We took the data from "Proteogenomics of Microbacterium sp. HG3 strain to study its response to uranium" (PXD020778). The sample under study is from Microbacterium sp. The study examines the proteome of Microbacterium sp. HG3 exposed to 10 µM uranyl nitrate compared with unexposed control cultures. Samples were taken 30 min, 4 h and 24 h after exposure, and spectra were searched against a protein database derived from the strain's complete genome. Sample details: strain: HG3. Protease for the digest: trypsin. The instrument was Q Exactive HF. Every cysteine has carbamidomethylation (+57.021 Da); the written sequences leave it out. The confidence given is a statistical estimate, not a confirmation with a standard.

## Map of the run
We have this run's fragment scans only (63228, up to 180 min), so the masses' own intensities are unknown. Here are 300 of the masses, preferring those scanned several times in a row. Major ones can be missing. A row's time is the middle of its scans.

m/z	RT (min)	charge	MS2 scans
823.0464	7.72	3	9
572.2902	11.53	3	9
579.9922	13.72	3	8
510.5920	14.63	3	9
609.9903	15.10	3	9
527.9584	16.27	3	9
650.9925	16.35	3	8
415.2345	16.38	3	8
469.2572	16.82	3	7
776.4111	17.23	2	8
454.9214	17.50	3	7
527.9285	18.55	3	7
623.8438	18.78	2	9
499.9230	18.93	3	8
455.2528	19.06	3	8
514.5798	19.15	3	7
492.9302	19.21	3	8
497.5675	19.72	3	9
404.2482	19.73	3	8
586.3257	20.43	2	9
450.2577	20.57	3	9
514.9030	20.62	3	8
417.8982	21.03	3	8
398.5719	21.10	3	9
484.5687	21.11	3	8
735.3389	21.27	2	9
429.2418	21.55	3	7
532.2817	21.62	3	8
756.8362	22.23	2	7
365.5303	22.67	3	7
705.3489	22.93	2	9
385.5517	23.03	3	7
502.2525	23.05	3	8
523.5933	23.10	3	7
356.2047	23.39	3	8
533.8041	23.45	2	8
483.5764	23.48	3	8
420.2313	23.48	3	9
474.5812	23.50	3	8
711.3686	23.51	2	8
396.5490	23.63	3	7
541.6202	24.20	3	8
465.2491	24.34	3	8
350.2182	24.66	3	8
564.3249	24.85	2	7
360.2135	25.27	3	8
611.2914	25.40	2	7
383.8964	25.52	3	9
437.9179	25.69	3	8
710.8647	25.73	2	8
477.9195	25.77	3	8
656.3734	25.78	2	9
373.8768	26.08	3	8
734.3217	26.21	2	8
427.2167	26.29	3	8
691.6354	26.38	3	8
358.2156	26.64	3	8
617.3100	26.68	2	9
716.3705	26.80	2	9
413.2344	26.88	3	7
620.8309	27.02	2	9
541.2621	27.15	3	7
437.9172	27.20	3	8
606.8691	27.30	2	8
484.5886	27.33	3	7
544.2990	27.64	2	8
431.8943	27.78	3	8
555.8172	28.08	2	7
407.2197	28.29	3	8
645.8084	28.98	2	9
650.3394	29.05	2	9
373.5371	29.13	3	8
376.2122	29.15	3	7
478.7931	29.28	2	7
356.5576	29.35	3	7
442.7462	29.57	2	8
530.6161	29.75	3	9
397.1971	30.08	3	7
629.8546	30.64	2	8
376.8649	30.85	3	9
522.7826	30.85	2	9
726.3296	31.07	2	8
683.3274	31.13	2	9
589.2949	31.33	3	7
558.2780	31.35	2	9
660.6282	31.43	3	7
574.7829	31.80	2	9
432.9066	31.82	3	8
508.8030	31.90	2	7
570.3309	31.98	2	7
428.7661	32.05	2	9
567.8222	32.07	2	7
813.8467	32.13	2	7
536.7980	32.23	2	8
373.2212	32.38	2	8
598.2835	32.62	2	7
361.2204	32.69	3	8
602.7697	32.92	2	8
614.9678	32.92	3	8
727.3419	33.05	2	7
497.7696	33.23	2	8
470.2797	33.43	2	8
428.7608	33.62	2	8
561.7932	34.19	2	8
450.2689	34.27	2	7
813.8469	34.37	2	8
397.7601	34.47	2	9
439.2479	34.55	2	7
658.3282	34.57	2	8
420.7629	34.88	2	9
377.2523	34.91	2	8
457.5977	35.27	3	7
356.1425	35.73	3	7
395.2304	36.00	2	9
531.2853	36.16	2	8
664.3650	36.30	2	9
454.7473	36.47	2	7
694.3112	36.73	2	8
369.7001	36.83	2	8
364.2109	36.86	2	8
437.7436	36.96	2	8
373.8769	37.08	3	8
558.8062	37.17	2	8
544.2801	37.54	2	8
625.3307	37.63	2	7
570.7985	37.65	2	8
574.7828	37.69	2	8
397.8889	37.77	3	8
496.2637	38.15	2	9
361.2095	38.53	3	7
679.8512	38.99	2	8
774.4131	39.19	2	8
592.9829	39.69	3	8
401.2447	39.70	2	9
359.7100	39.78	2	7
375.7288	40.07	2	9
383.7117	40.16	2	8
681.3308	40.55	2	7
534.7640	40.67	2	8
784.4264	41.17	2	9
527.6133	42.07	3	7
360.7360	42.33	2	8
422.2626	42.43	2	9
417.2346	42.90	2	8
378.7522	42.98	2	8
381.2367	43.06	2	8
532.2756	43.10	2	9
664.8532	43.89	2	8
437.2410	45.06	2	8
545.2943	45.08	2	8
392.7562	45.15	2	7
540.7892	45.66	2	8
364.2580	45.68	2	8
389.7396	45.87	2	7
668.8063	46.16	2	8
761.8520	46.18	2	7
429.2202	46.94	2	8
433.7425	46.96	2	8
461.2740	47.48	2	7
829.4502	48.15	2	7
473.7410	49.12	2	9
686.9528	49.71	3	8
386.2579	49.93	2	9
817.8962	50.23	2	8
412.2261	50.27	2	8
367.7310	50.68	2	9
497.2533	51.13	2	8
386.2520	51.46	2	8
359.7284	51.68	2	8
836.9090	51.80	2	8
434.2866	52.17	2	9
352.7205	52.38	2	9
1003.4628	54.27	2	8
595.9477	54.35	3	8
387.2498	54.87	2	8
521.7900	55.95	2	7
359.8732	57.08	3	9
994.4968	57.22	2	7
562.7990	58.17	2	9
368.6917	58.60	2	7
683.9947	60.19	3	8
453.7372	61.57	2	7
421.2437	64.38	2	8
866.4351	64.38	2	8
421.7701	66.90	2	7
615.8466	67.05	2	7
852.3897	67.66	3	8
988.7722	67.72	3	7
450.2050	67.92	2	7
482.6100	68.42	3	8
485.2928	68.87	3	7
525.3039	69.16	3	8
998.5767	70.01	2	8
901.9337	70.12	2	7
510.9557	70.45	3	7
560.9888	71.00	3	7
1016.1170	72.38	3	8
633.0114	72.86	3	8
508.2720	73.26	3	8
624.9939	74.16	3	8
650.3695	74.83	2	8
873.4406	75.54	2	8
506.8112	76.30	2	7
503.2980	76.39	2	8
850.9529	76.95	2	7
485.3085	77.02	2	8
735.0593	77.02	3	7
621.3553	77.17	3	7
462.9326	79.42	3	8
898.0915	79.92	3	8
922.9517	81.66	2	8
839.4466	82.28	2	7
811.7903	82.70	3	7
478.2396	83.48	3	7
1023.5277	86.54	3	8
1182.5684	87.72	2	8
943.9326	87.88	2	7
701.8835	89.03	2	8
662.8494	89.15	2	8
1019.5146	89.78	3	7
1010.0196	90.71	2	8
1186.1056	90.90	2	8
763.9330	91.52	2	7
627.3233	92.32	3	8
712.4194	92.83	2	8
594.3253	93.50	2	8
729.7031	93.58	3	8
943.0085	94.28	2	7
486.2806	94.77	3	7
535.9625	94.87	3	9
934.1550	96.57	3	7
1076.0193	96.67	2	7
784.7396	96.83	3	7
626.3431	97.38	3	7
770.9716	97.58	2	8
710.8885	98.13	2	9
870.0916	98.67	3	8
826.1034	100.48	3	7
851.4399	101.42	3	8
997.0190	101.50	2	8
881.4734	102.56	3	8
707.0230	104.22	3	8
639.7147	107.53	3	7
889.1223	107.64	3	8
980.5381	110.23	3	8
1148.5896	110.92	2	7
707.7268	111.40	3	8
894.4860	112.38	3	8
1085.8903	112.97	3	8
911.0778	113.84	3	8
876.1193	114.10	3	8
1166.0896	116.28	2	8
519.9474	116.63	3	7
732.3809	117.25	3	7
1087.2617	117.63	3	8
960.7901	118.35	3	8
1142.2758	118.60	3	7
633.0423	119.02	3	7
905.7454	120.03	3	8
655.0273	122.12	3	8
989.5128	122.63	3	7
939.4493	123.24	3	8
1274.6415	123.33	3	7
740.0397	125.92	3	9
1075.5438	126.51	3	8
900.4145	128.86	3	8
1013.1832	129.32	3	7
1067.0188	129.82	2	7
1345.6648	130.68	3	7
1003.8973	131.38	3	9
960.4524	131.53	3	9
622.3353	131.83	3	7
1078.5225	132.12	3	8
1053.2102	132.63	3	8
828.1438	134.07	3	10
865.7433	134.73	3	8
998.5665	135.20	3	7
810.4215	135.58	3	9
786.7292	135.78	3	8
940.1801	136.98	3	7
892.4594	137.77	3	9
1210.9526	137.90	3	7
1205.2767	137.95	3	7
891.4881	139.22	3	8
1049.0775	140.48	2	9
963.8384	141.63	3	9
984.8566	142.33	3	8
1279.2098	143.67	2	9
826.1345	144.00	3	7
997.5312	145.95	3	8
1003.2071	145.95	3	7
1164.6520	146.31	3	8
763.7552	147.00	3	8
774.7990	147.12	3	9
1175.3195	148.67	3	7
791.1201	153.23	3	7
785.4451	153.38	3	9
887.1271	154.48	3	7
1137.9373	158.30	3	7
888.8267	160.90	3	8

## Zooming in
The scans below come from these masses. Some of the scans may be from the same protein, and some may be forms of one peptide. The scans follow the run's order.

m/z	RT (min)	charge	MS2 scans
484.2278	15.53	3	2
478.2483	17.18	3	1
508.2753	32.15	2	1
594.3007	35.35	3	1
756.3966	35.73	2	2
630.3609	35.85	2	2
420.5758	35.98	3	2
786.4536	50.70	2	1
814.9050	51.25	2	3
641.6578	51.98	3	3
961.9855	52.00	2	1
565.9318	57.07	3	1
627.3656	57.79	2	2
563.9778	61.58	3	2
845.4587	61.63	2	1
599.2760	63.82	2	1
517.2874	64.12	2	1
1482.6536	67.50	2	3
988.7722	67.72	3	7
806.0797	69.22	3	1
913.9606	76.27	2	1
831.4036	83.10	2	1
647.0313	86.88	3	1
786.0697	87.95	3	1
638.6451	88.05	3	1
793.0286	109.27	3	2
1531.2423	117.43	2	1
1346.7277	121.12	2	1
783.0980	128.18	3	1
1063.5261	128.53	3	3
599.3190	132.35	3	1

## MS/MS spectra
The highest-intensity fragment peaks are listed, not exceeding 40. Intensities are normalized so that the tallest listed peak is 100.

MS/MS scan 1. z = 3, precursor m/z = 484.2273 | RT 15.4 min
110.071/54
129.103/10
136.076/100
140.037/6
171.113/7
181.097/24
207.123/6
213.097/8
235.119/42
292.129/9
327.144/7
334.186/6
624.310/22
Ion assignments:
y2 213.10
y3 327.14
y6 624.31
b2 292.13
internal PH-CO 207.12
internal PH 235.12
internal PHV 334.19
immonium H 110.07
immonium Y 136.08
Rank 1: YQSDPHVPTVNHG (confidence 0.90)

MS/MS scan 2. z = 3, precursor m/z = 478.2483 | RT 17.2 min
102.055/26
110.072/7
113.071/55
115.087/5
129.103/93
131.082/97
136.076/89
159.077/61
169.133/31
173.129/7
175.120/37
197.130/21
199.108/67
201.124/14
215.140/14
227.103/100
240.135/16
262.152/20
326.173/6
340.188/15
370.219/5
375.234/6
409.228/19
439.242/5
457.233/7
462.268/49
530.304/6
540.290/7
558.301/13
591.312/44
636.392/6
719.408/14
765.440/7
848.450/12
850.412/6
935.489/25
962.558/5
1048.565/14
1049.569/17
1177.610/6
Ion assignments:
y1 175.12
y2 262.15
y3 375.23
y4 462.27
y5 591.31
y6 719.41
y7 848.45
y8 935.49
y9 1048.57
y10 1177.61
b2 159.08
a2 131.08
internal PEL 340.19
immonium E 102.06
y9 13C 1049.57
Rank 1: GTPELSEKESLSR (confidence 0.99)

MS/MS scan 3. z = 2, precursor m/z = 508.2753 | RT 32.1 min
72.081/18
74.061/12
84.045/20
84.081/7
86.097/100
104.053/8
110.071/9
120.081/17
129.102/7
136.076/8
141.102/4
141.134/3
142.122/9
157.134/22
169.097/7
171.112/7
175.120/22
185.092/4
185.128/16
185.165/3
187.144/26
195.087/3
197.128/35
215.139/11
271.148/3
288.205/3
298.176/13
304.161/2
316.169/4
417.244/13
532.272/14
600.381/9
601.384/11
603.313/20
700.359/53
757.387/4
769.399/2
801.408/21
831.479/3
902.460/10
Ion assignments:
y1 175.12
y2 304.16
y3 417.24
y4 532.27
y5 603.31
y6 700.36
y7 801.41
y8 902.46
b2 215.14
b2-H2O 197.13
b3-H2O 298.18
a2 187.14
internal PA-CO 141.10
internal PA 169.10
immonium T 74.06
immonium E-H2O 84.05
immonium L/I 86.10
Rank 1: ITTPADLER (confidence 0.99)

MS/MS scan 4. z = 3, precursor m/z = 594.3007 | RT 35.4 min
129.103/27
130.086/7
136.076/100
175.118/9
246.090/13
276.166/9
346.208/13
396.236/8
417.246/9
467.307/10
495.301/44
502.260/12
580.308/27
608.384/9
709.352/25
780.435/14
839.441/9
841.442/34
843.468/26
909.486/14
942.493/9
Ion assignments:
y3 346.21
y4 417.25
y5 580.31
y6 709.35
b4 396.24
b5 495.30
b6 608.38
b8 780.44
b9 909.49
y1-H2O 129.10
y1-NH3 130.09
a5 467.31
immonium Y 136.08
Rank 1: RPAAVLGDEYEYAAQK (confidence 0.99)

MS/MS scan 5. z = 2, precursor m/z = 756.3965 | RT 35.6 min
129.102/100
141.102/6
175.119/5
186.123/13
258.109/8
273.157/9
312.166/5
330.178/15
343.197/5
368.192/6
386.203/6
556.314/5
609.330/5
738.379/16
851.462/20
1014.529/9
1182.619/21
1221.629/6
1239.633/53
Ion assignments:
y1 175.12
y5 609.33
y6 738.38
y7 851.46
y8 1014.53
y10 1182.62
y11 1239.63
b3 273.16
b4 330.18
y11-H2O 1221.63
b4-H2O 312.17
internal GK 186.12
Rank 1: SGKGPAYIEAVTYR (confidence 0.99)
Source protein: Pyruvate dehydrogenase (Acetyl-transferring) E1 component subunit alpha (pdhA, A0AAJ6AQU3, Microbacterium maritypicum)

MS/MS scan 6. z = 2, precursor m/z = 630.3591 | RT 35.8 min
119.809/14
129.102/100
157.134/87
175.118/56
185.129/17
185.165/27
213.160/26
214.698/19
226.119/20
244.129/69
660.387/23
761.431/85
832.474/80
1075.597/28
Ion assignments:
y1 175.12
y6 660.39
y7 761.43
y8 832.47
y10 1075.60
b2 185.13
a2 157.13
internal VI-CO 185.17
internal VI 213.16
internal DK 244.13
Rank 1: AIDKATMAAVIR (confidence 0.90)

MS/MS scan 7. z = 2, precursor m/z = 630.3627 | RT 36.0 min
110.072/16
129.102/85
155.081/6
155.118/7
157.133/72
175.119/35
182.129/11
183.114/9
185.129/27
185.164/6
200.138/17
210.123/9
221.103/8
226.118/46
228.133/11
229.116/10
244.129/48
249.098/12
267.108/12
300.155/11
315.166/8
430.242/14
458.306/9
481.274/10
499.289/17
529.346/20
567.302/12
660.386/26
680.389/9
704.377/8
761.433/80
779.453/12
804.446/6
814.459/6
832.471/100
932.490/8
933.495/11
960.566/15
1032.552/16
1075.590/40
The same precursor as scan 6 and at about the same time. The peaks in common include scan 6's b2, y1, y6, y7, y8 and y10.
Ion assignments:
y1 175.12
y4 458.31
y5 529.35
y6 660.39
y7 761.43
y8 832.47
y9 960.57
y10 1075.59
b2 185.13
b3 300.16
b5 499.29
y8-H2O 814.46
b5-H2O 481.27
a2 157.13
internal KA 200.14
internal ID 229.12
internal DK 244.13
internal DKA 315.17
Rank 1: AIDKATMAAVIR (confidence 0.99)

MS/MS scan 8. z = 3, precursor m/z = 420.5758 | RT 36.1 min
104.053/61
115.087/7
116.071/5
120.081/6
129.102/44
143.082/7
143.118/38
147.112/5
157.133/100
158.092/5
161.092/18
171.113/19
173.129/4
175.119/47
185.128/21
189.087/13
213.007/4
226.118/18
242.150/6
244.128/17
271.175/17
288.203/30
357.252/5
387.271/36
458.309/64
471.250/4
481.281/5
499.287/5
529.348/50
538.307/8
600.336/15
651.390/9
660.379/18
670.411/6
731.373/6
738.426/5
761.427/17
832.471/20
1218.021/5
Same neutral mass as scan 6, at another charge and at about the same time. The peaks in common include that scan's b2, y1, y6, y7 and y8.
Ion assignments:
y1 175.12
y2 288.20
y3 387.27
y4 458.31
y5 529.35
y6 660.38
y7 761.43
y8 832.47
b2 185.13
b5 499.29
b6 600.34
b7 731.37
y1-NH3 158.09
y2-NH3 271.18
b5-H2O 481.28
a2 157.13
internal AA-CO 115.09
internal AA 143.08
internal AV-CO 143.12
internal AV 171.11
internal AAV 242.15
internal DK 244.13
immonium M 104.05
Rank 1: AIDKATMAAVIR (confidence 0.99)

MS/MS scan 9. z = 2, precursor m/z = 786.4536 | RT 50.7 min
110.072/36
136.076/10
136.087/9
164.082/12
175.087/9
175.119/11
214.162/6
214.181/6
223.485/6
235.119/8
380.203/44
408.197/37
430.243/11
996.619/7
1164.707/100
Ion assignments:
y1 175.12
y4 430.24
y10 996.62
y12 1164.71
b5 408.20
a5 380.20
internal HP 235.12
immonium H 110.07
Rank 1: AAAGHPAALLAVVPTGR (confidence 0.90)

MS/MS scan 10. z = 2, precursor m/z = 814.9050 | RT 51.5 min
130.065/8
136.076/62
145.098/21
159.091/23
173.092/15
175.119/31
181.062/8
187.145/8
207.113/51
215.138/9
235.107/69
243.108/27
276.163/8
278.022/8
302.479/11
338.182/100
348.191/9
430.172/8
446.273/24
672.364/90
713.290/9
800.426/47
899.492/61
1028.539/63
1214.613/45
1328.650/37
Ion assignments:
y1 175.12
y2 276.16
y4 446.27
y6 672.36
y7 800.43
y8 899.49
y9 1028.54
y10 1214.61
y11 1328.65
b2 173.09
b6-NH3 713.29
a2 145.10
internal LT-CO 187.15
internal LT 215.14
internal QN 243.11
internal NWE 430.17
immonium W 159.09
Rank 1: TAQNWEVQPEGLTR (confidence 0.99)
Source protein: Beta-glucosidase (F6W70_11570, A0AAD3X0G4, Microbacterium maritypicum)

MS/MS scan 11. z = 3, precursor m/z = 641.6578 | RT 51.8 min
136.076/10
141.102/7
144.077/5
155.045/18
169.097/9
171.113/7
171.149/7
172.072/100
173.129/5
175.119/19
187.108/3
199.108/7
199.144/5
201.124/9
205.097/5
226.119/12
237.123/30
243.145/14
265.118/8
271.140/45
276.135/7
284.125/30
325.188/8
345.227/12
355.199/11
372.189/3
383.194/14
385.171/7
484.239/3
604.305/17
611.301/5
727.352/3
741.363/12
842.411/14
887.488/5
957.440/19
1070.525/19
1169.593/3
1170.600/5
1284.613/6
Ion assignments:
y1 175.12
y3 345.23
y6 604.31
y7 741.36
y8 842.41
y9 957.44
y10 1070.53
y11 1169.59
y12 1284.61
b2 172.07
b3 271.14
b2-NH3 155.05
a2 144.08
a3 243.15
internal PA-CO 141.10
internal PA 169.10
internal AV 171.11
internal VV-CO 171.15
internal VT-CO 173.13
internal TP 199.11
internal VV 199.14
internal VT 201.12
internal PAD 284.13
internal PADV 383.19
internal TPAD 385.17
internal PADVLD 611.30
Rank 1: GNVVTPADVLDTHGSDAVR (confidence 0.99)

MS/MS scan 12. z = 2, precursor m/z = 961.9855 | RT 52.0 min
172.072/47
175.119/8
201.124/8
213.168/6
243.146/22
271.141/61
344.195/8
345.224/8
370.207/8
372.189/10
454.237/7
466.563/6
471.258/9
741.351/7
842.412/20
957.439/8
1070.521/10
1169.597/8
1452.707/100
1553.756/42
Same neutral mass as scan 11, at another charge and at about the same time. Shared peaks include scan 11's b2, b3, y1, y3, y8, y9, y10 and y11.
Ion assignments:
y1 175.12
y3 345.22
y8 842.41
y9 957.44
y10 1070.52
y11 1169.60
y14 1452.71
y15 1553.76
b2 172.07
b3 271.14
b4 370.21
b5 471.26
a3 243.15
internal VT 201.12
Rank 1: GNVVTPADVLDTHGSDAVR (confidence 0.99)

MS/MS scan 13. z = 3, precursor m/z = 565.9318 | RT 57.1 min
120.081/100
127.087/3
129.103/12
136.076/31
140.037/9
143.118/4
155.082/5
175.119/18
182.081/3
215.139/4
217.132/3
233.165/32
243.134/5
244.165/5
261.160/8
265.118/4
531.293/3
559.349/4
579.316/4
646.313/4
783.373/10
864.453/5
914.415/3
Ion assignments:
y1 175.12
y5 531.29
y6 646.31
y7 783.37
y8 914.42
b2 261.16
a2 233.17
internal LE-CO 215.14
internal LE 243.13
immonium F 120.08
immonium Y 136.08
Rank 1: FLEYAGTMHDALGDR (confidence 0.90)
Source protein: Beta-glucosidase (F6W70_11570, A0AAD3X0G4, Microbacterium maritypicum)

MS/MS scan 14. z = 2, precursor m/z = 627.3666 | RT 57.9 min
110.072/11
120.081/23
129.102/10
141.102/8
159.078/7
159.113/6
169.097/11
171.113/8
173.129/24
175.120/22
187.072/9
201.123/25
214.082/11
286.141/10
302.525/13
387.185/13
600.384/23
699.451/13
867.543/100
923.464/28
Ion assignments:
y1 175.12
y6 600.38
y7 699.45
y9 867.54
b2 187.07
b3 286.14
b4 387.19
a2 159.08
internal PA-CO 141.10
internal PA 169.10
internal AV 171.11
internal VT-CO 173.13
internal VT 201.12
Rank 1: ADVTPAVAVAAIR (confidence 0.99)
Source protein: LysR family transcriptional regulator (MLI01_29650, A0A4Y4BCC3, Microbacterium maritypicum)

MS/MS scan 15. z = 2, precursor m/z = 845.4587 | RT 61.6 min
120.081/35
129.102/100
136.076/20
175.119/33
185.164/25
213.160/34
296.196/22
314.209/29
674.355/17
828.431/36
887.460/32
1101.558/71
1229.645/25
Ion assignments:
y1 175.12
y5 674.36
y7 887.46
y9 1101.56
y10 1229.65
b2 213.16
b3 314.21
b3-H2O 296.20
a2 185.16
immonium F 120.08
Rank 1: VLTFKDVNVEELQR (confidence 0.99)
Source protein: DUF2469 domain-containing protein (NMQ05_09630, A0ACD4B1N6, Microbacterium maritypicum)

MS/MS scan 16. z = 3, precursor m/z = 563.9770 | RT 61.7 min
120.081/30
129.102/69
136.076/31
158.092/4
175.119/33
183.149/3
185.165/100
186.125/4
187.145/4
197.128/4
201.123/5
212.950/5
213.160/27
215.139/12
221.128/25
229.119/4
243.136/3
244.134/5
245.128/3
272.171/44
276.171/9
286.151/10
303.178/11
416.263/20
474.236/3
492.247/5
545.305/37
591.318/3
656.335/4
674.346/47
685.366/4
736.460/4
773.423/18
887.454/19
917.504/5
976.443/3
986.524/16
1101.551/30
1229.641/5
Same neutral mass as scan 15, at another charge and at about the same time. Recurring here: that scan's b2, y1, y5, y7, y9 and y10.
Ion assignments:
y1 175.12
y2 303.18
y3 416.26
y4 545.31
y5 674.35
y6 773.42
y7 887.45
y8 986.52
y9 1101.55
y10 1229.64
b2 213.16
b8 917.50
y1-NH3 158.09
y2-NH3 286.15
y5-H2O 656.34
b12-H2O(2+) 685.37
a2 185.17
internal LT-CO 187.15
internal LT-H2O 197.13
internal VE-CO 201.12
internal LT 215.14
internal VE 229.12
internal EL 243.14
internal FK 276.17
internal TFKD 492.25
immonium F 120.08
Rank 1: VLTFKDVNVEELQR (confidence 0.99)
Source protein: DUF2469 domain-containing protein (NMQ05_09630, A0ACD4B1N6, Microbacterium maritypicum)

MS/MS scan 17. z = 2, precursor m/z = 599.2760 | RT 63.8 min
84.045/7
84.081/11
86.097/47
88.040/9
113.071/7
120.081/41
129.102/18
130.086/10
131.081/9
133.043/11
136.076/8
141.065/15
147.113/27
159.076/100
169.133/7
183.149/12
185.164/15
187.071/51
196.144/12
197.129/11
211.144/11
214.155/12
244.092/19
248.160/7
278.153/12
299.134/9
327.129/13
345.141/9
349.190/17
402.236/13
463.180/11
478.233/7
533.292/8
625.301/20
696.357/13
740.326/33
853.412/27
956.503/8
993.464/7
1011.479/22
Ion assignments:
y1 147.11
y2 278.15
y3 349.19
y4 478.23
y5 625.30
y6 740.33
y7 853.41
y9 1011.48
b2 187.07
b3 244.09
b4 345.14
y1-H2O 129.10
y1-NH3 130.09
y9-H2O 993.46
b4-H2O 327.13
a1 88.04
a2 159.08
internal DFEA 463.18
immonium E-H2O 84.05
immonium K-NH3 84.08
immonium L/I 86.10
immonium F 120.08
Rank 1: DAGTLDFEAMK (confidence 0.99)

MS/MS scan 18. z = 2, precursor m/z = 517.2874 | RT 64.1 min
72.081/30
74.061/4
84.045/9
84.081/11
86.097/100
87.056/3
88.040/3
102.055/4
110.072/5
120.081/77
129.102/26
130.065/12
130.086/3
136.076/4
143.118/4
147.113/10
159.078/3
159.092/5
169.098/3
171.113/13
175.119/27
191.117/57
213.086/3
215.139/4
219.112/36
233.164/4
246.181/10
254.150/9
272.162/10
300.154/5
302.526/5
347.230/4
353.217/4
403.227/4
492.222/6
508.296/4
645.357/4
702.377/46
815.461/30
Ion assignments:
y1 175.12
y3 403.23
y5 645.36
y6 702.38
y7 815.46
b2 219.11
a2 191.12
internal LG-CO 143.12
internal LG 171.11
internal LGE 300.15
immonium V 72.08
immonium E-H2O 84.05
immonium L/I 86.10
immonium E 102.06
immonium F 120.08
Rank 1: AFLGELVER (confidence 0.99)
Source protein: Sensor histidine kinase (NMQ05_10795, A0ACD4B2H0, Microbacterium maritypicum)

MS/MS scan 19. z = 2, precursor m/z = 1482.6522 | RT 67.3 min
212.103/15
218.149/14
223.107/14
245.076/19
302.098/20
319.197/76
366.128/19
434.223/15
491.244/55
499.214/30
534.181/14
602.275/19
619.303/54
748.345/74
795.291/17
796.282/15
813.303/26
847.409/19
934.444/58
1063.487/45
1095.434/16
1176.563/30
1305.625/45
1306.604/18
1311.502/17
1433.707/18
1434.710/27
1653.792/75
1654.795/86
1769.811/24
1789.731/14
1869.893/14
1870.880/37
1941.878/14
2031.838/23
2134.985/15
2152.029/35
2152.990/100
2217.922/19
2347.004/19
Ion assignments:
y2 218.15
y3 319.20
y4 434.22
y5 491.24
y6 619.30
y7 748.35
y8 847.41
y9 934.44
y10 1063.49
y11 1176.56
y12 1305.63
y13 1433.71
y15 1653.79
b3 366.13
b7 813.30
b10 1095.43
b12 1311.50
y6-NH3 602.28
y20-NH3 2134.99
b5-H2O 534.18
b7-H2O 795.29
b7-NH3 796.28
a2 223.11
internal NP 212.10
internal DE 245.08
internal DEG 302.10
internal PNATD 499.21
y13 13C 1434.71
y15 13C 1654.80
Rank 1: SYDEGFNPNATDGYKEIESVEQGDTAK (confidence 0.99)

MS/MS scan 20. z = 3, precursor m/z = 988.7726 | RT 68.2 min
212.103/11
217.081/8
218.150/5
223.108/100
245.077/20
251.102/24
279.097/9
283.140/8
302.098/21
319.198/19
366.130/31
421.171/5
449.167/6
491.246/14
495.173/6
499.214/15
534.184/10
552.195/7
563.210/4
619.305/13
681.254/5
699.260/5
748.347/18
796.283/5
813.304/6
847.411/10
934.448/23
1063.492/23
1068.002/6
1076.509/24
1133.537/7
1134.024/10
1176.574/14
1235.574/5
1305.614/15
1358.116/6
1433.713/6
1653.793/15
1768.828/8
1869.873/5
Same neutral mass as scan 19, at another charge. The peaks in common include scan 19's y7, y8, y9, y10, y11, y12, y13 and y15.
Ion assignments:
y2 218.15
y3 319.20
y5 491.25
y6 619.31
y7 748.35
y8 847.41
y9 934.45
y10 1063.49
y11 1176.57
y12 1305.61
y13 1433.71
y15 1653.79
y16 1768.83
y17 1869.87
y20(2+) 1076.51
y21(2+) 1133.54
y23(2+) 1235.57
b2 251.10
b3 366.13
b4 495.17
b5 552.20
b6 699.26
b7 813.30
y20-NH3(2+) 1068.00
b5-H2O 534.18
b6-H2O 681.25
b7-NH3 796.28
a2 223.11
internal NP 212.10
internal TD 217.08
internal DE 245.08
internal YD 279.10
internal PNA 283.14
internal DEG 302.10
internal DEGF 449.17
internal PNATD 499.21
Rank 1: SYDEGFNPNATDGYKEIESVEQGDTAK (confidence 0.99)

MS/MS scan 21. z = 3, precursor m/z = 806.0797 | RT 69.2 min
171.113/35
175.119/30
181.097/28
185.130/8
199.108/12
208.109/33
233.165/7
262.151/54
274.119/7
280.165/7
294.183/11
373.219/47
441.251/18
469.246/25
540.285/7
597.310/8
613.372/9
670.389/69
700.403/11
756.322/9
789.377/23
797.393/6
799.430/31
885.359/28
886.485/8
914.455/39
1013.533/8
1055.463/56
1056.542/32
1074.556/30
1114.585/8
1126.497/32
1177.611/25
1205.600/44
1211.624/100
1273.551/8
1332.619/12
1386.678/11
Ion assignments:
y1 175.12
y3 373.22
y6 670.39
y7 799.43
y8 914.46
y9 1013.53
y10 1114.59
y11 1211.62
b5 613.37
b6 700.40
b7 886.49
b9 1074.56
b10 1205.60
y11-H2O(2+) 597.31
b9-H2O 1056.54
b12-NH3 1386.68
a10 1177.61
internal PT-CO 171.11
internal PT-H2O 181.10
internal PT 199.11
internal SW 274.12
Rank 1: LRETISWSTMPTVDEPTVPTR (confidence 0.99)
Probable second peptide in the scan: QPLFAGIEYSEDSR, 2+, precursor 806.39. Ions: y2 262.15, y6 756.32, y7 885.36, y9 1055.46, y10 1126.50

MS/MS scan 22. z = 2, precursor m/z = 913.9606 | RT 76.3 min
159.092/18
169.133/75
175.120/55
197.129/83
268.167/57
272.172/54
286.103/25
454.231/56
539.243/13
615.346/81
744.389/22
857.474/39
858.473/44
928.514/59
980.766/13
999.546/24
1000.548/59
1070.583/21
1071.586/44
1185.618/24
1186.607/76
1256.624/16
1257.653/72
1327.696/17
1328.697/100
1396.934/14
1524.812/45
Ion assignments:
y1 175.12
y5 615.35
y6 744.39
y7 857.47
y8 928.51
y9 999.55
y10 1070.58
y11 1185.62
y13 1327.70
b3-H2O 286.10
internal PVA 268.17
internal PVAAD 454.23
Rank 1: DSTPVAADAAALEPLTER (confidence 0.99)
Source protein: DNA-binding response regulator (MLI01_31300, A0A4Y4B8N9, Microbacterium maritypicum)

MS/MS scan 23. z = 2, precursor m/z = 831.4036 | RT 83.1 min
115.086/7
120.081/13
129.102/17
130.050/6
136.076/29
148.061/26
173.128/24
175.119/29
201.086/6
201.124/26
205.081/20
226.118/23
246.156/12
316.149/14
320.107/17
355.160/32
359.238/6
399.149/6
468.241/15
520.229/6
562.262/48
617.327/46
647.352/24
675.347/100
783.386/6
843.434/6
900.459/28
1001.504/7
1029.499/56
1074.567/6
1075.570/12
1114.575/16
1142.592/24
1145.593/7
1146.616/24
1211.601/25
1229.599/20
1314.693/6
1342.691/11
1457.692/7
Ion assignments:
y1 148.06
y2 205.08
y3 320.11
y5 520.23
b4 562.26
b5 675.35
b7 900.46
b8 1029.50
b9 1142.59
b10 1229.60
b11 1342.69
y1-H2O 130.05
b10-H2O 1211.60
a5 647.35
a8 1001.50
internal LS-CO 173.13
internal LS 201.12
internal PQ 226.12
internal SLD 316.15
internal PQE 355.16
immonium F 120.08
Rank 1: REFELPQELSLDGE (confidence 0.50) / REFEIPQELSLDGE (confidence 0.50)
Source protein: DUF2469 domain-containing protein (NMQ05_09630, A0ACD4B1N6, Microbacterium maritypicum)

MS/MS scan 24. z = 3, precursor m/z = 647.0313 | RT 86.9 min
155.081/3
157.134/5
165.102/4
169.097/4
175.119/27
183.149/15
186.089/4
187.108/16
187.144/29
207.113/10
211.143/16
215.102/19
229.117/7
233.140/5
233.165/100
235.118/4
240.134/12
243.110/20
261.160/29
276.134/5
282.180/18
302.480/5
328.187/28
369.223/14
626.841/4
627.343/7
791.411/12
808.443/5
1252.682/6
Ion assignments:
y1 175.12
y3 369.22
y7 808.44
y11 1252.68
y11(2+) 626.84
b2 261.16
y7-NH3 791.41
a2 233.17
internal PL-CO 183.15
internal DV-CO 187.11
internal PL 211.14
internal DV 215.10
internal LD 229.12
internal PLA 282.18
internal LDV 328.19
Rank 1: FILDVVPLAYPEGRPPR (confidence 0.90)

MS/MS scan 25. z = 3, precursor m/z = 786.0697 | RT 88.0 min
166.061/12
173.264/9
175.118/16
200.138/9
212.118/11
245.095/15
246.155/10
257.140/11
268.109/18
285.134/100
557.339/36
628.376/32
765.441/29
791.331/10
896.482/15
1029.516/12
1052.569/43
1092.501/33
Ion assignments:
y1 175.12
y2 246.16
y5 557.34
y6 628.38
y7 765.44
y8 896.48
y10 1052.57
b2 285.13
b6 791.33
a2 257.14
Rank 1: FHTEEFFGPVLGVMHAPTLAR (confidence 0.90)

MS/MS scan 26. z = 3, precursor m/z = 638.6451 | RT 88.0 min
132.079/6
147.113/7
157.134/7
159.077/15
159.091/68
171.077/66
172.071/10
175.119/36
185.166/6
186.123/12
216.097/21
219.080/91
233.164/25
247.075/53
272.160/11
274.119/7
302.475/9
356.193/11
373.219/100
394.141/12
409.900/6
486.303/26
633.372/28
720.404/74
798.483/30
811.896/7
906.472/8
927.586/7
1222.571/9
Ion assignments:
y1 175.12
y3 373.22
y4 486.30
y5 633.37
y6 720.40
y7 906.47
y10 1222.57
b2 247.08
b3 394.14
y3-NH3 356.19
a2 219.08
internal GK 186.12
internal SW 274.12
immonium W 159.09
Rank 1: DMFIGKDNSWSFIPTR (confidence 0.99)
Source protein: Cytochrome c oxidase subunit II (coxB, A0ACD4B9L5, Microbacterium maritypicum)

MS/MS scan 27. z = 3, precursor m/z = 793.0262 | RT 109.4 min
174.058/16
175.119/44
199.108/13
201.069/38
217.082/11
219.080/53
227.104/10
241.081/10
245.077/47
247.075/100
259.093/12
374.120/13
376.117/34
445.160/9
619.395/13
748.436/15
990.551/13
Ion assignments:
y1 175.12
y5 619.40
y6 748.44
b2 247.08
b3 376.12
a2 219.08
internal DE-CO 217.08
internal EE-H2O 241.08
internal DE 245.08
internal EE 259.09
internal DEE 374.12
internal DEEA 445.16
Rank 1: MDEEAFDDYDRELELALFR (confidence 0.90)
Source protein: DUF2469 domain-containing protein (NMQ05_09630, A0ACD4B1N6, Microbacterium maritypicum)

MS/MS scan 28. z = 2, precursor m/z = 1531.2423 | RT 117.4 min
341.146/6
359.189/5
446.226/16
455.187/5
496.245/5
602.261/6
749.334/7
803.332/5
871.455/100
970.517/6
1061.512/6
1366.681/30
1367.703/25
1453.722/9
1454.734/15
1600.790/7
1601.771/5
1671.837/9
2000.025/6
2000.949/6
Ion assignments:
y3 359.19
y4 446.23
y9 871.46
y10 970.52
y14 1366.68
y15 1453.72
y16 1600.79
y17 1671.84
b3 341.15
b4 455.19
b5 602.26
b6 749.33
b9 1061.51
b7-NH3 803.33
y15 13C 1454.73
Rank 1: NPENFFAQIEQAAFSPGNQVPGTGISPDK isolated at M+1 (confidence 0.85)

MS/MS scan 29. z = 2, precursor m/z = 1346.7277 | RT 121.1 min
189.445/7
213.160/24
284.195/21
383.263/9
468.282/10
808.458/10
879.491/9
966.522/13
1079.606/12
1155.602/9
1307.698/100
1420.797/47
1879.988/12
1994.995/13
Ion assignments:
y8 808.46
y9 879.49
y10 966.52
y11 1079.61
y13 1307.70
y14 1420.80
y19 1879.99
y20 1995.00
y23(2+) 1155.60
b2 213.16
b3 284.20
b4 383.26
Rank 1: VLAVTTLDGSDTVLPMLSAGASGYLLK (confidence 0.90)
Source protein: DNA-binding response regulator (MLI01_31300, A0A4Y4B8N9, Microbacterium maritypicum)

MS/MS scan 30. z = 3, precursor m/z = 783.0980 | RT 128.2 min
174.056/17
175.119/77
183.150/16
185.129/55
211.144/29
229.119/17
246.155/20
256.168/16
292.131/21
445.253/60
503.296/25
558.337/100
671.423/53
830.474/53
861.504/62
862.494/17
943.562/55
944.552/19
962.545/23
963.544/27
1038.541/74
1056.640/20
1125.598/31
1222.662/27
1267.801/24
Ion assignments:
y1 175.12
y4 503.30
y7 830.47
y8 943.56
y9 1056.64
b2 185.13
b3 256.17
Rank 1: ALATADPNAGQAPLIIDVLSQLR (confidence 0.90)

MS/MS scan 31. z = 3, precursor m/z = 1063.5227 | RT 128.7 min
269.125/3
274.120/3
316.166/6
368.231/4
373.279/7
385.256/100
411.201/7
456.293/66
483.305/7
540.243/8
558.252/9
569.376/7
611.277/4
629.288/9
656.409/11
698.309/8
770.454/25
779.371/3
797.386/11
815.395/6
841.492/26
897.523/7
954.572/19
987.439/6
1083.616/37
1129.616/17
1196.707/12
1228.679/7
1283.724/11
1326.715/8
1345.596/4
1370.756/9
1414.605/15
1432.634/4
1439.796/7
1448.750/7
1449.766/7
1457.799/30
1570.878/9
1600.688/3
Ion assignments:
y3 385.26
y4 456.29
y5 569.38
y6 656.41
y7 770.45
y8 841.49
y9 954.57
y10 1083.62
y11 1196.71
y12 1283.72
y13 1370.76
y14 1457.80
y15 1570.88
b7 558.25
b8 629.29
b10 815.40
b12 987.44
b16 1345.60
b17 1432.63
y3-NH3 368.23
y14-H2O 1439.80
b6-H2O 411.20
b7-H2O 540.24
b8-H2O 611.28
b9-H2O 698.31
b10-H2O 797.39
b17-H2O 1414.61
b18-H2O 1600.69
internal SW 274.12
Rank 1: AAGGTAEASVGDATDASWISSSIELANSLAPLR (confidence 0.90)
Probable second peptide in the scan: RLNVPFAVADATALTEAGYVGEDVENILLK, 3+, precursor 1063.57. Ions: y3 373.28, b4 483.31, y10 1129.62, y11 1228.68, b13 1326.72

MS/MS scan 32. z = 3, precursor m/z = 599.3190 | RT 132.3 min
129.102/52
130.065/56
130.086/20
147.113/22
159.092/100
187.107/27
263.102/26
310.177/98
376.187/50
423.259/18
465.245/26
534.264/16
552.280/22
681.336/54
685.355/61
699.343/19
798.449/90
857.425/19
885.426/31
Ion assignments:
y1 147.11
y2 310.18
y3 423.26
y5 685.36
y6 798.45
b4 465.25
b5 552.28
b6 699.34
b7 885.43
y1-H2O 129.10
y1-NH3 130.09
b5-H2O 534.26
b6-H2O 681.34
a2 187.11
internal DF 263.10
internal IDF 376.19
immonium W 159.09
Rank 1: DVIHSFWIIDFLYK (confidence 0.99)
Source protein: Cytochrome c oxidase subunit II (coxB, A0ACD4B9L5, Microbacterium maritypicum)

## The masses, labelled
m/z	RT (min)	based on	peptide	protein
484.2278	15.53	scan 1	YQSDPHVPTVNHG	-
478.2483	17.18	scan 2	GTPELSEKESLSR	-
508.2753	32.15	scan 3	ITTPADLER	-
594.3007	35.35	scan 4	RPAAVLGDEYEYAAQK	-
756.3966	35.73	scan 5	SGKGPAYIEAVTYR	pdhA
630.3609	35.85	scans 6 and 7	AIDKATMAAVIR	-
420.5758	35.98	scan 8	AIDKATMAAVIR	-
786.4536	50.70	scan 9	AAAGHPAALLAVVPTGR	-
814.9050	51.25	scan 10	TAQNWEVQPEGLTR	Beta-glucosidase (A0AAD3X0G4)
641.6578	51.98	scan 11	GNVVTPADVLDTHGSDAVR	-
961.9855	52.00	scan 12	GNVVTPADVLDTHGSDAVR	-
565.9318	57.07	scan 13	FLEYAGTMHDALGDR	Beta-glucosidase (A0AAD3X0G4)
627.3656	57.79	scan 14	ADVTPAVAVAAIR	LysR family transcriptional regulator (A0A4Y4BCC3)
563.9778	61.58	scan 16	VLTFKDVNVEELQR	DUF2469 domain-containing protein (A0ACD4B1N6)
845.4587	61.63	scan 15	VLTFKDVNVEELQR	DUF2469 domain-containing protein (A0ACD4B1N6)
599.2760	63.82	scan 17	DAGTLDFEAMK	-
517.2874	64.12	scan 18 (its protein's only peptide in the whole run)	AFLGELVER	Sensor histidine kinase (A0ACD4B2H0) (rests on one peptide)
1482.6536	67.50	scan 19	SYDEGFNPNATDGYKEIESVEQGDTAK	-
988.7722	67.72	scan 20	SYDEGFNPNATDGYKEIESVEQGDTAK	-
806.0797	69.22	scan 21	LRETISWSTMPTVDEPTVPTR	-
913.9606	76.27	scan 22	DSTPVAADAAALEPLTER	DNA-binding response regulator (A0A4Y4B8N9)
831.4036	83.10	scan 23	REFELPQELSLDGE (I or L uncertain)	DUF2469 domain-containing protein (A0ACD4B1N6)
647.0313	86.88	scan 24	FILDVVPLAYPEGRPPR	-
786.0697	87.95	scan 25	FHTEEFFGPVLGVMHAPTLAR	-
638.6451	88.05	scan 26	DMFIGKDNSWSFIPTR	coxB
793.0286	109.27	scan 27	MDEEAFDDYDRELELALFR	DUF2469 domain-containing protein (A0ACD4B1N6)
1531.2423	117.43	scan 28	NPENFFAQIEQAAFSPGNQVPGTGISPDK isolated at M+1	-
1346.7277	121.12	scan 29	VLAVTTLDGSDTVLPMLSAGASGYLLK	DNA-binding response regulator (A0A4Y4B8N9)
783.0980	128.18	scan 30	ALATADPNAGQAPLIIDVLSQLR	-
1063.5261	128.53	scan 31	AAGGTAEASVGDATDASWISSSIELANSLAPLR	-
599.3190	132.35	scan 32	DVIHSFWIIDFLYK	coxB

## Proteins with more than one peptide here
- Scans 10 and 13: 2 peptides of Beta-glucosidase (F6W70_11570, A0AAD3X0G4, Microbacterium maritypicum). These scans cover residues 144-158 and 349-362 of its 479 residues.
- Scans 15, 16, 23 and 27: 3 peptides of DUF2469 domain-containing protein (NMQ05_09630, A0ACD4B1N6, Microbacterium maritypicum). These scans cover residues 1-19 and 81-108 of its 108 residues.
- Scans 22 and 29: 2 peptides of DNA-binding response regulator (MLI01_31300, A0A4Y4B8N9, Microbacterium maritypicum). These scans cover residues 80-106 and 141-158 of its 218 residues.
- Scans 26 and 32: 2 peptides of Cytochrome c oxidase subunit II (coxB, A0ACD4B9L5, Microbacterium maritypicum). These scans cover residues 199-212 and 214-229 of its 300 residues.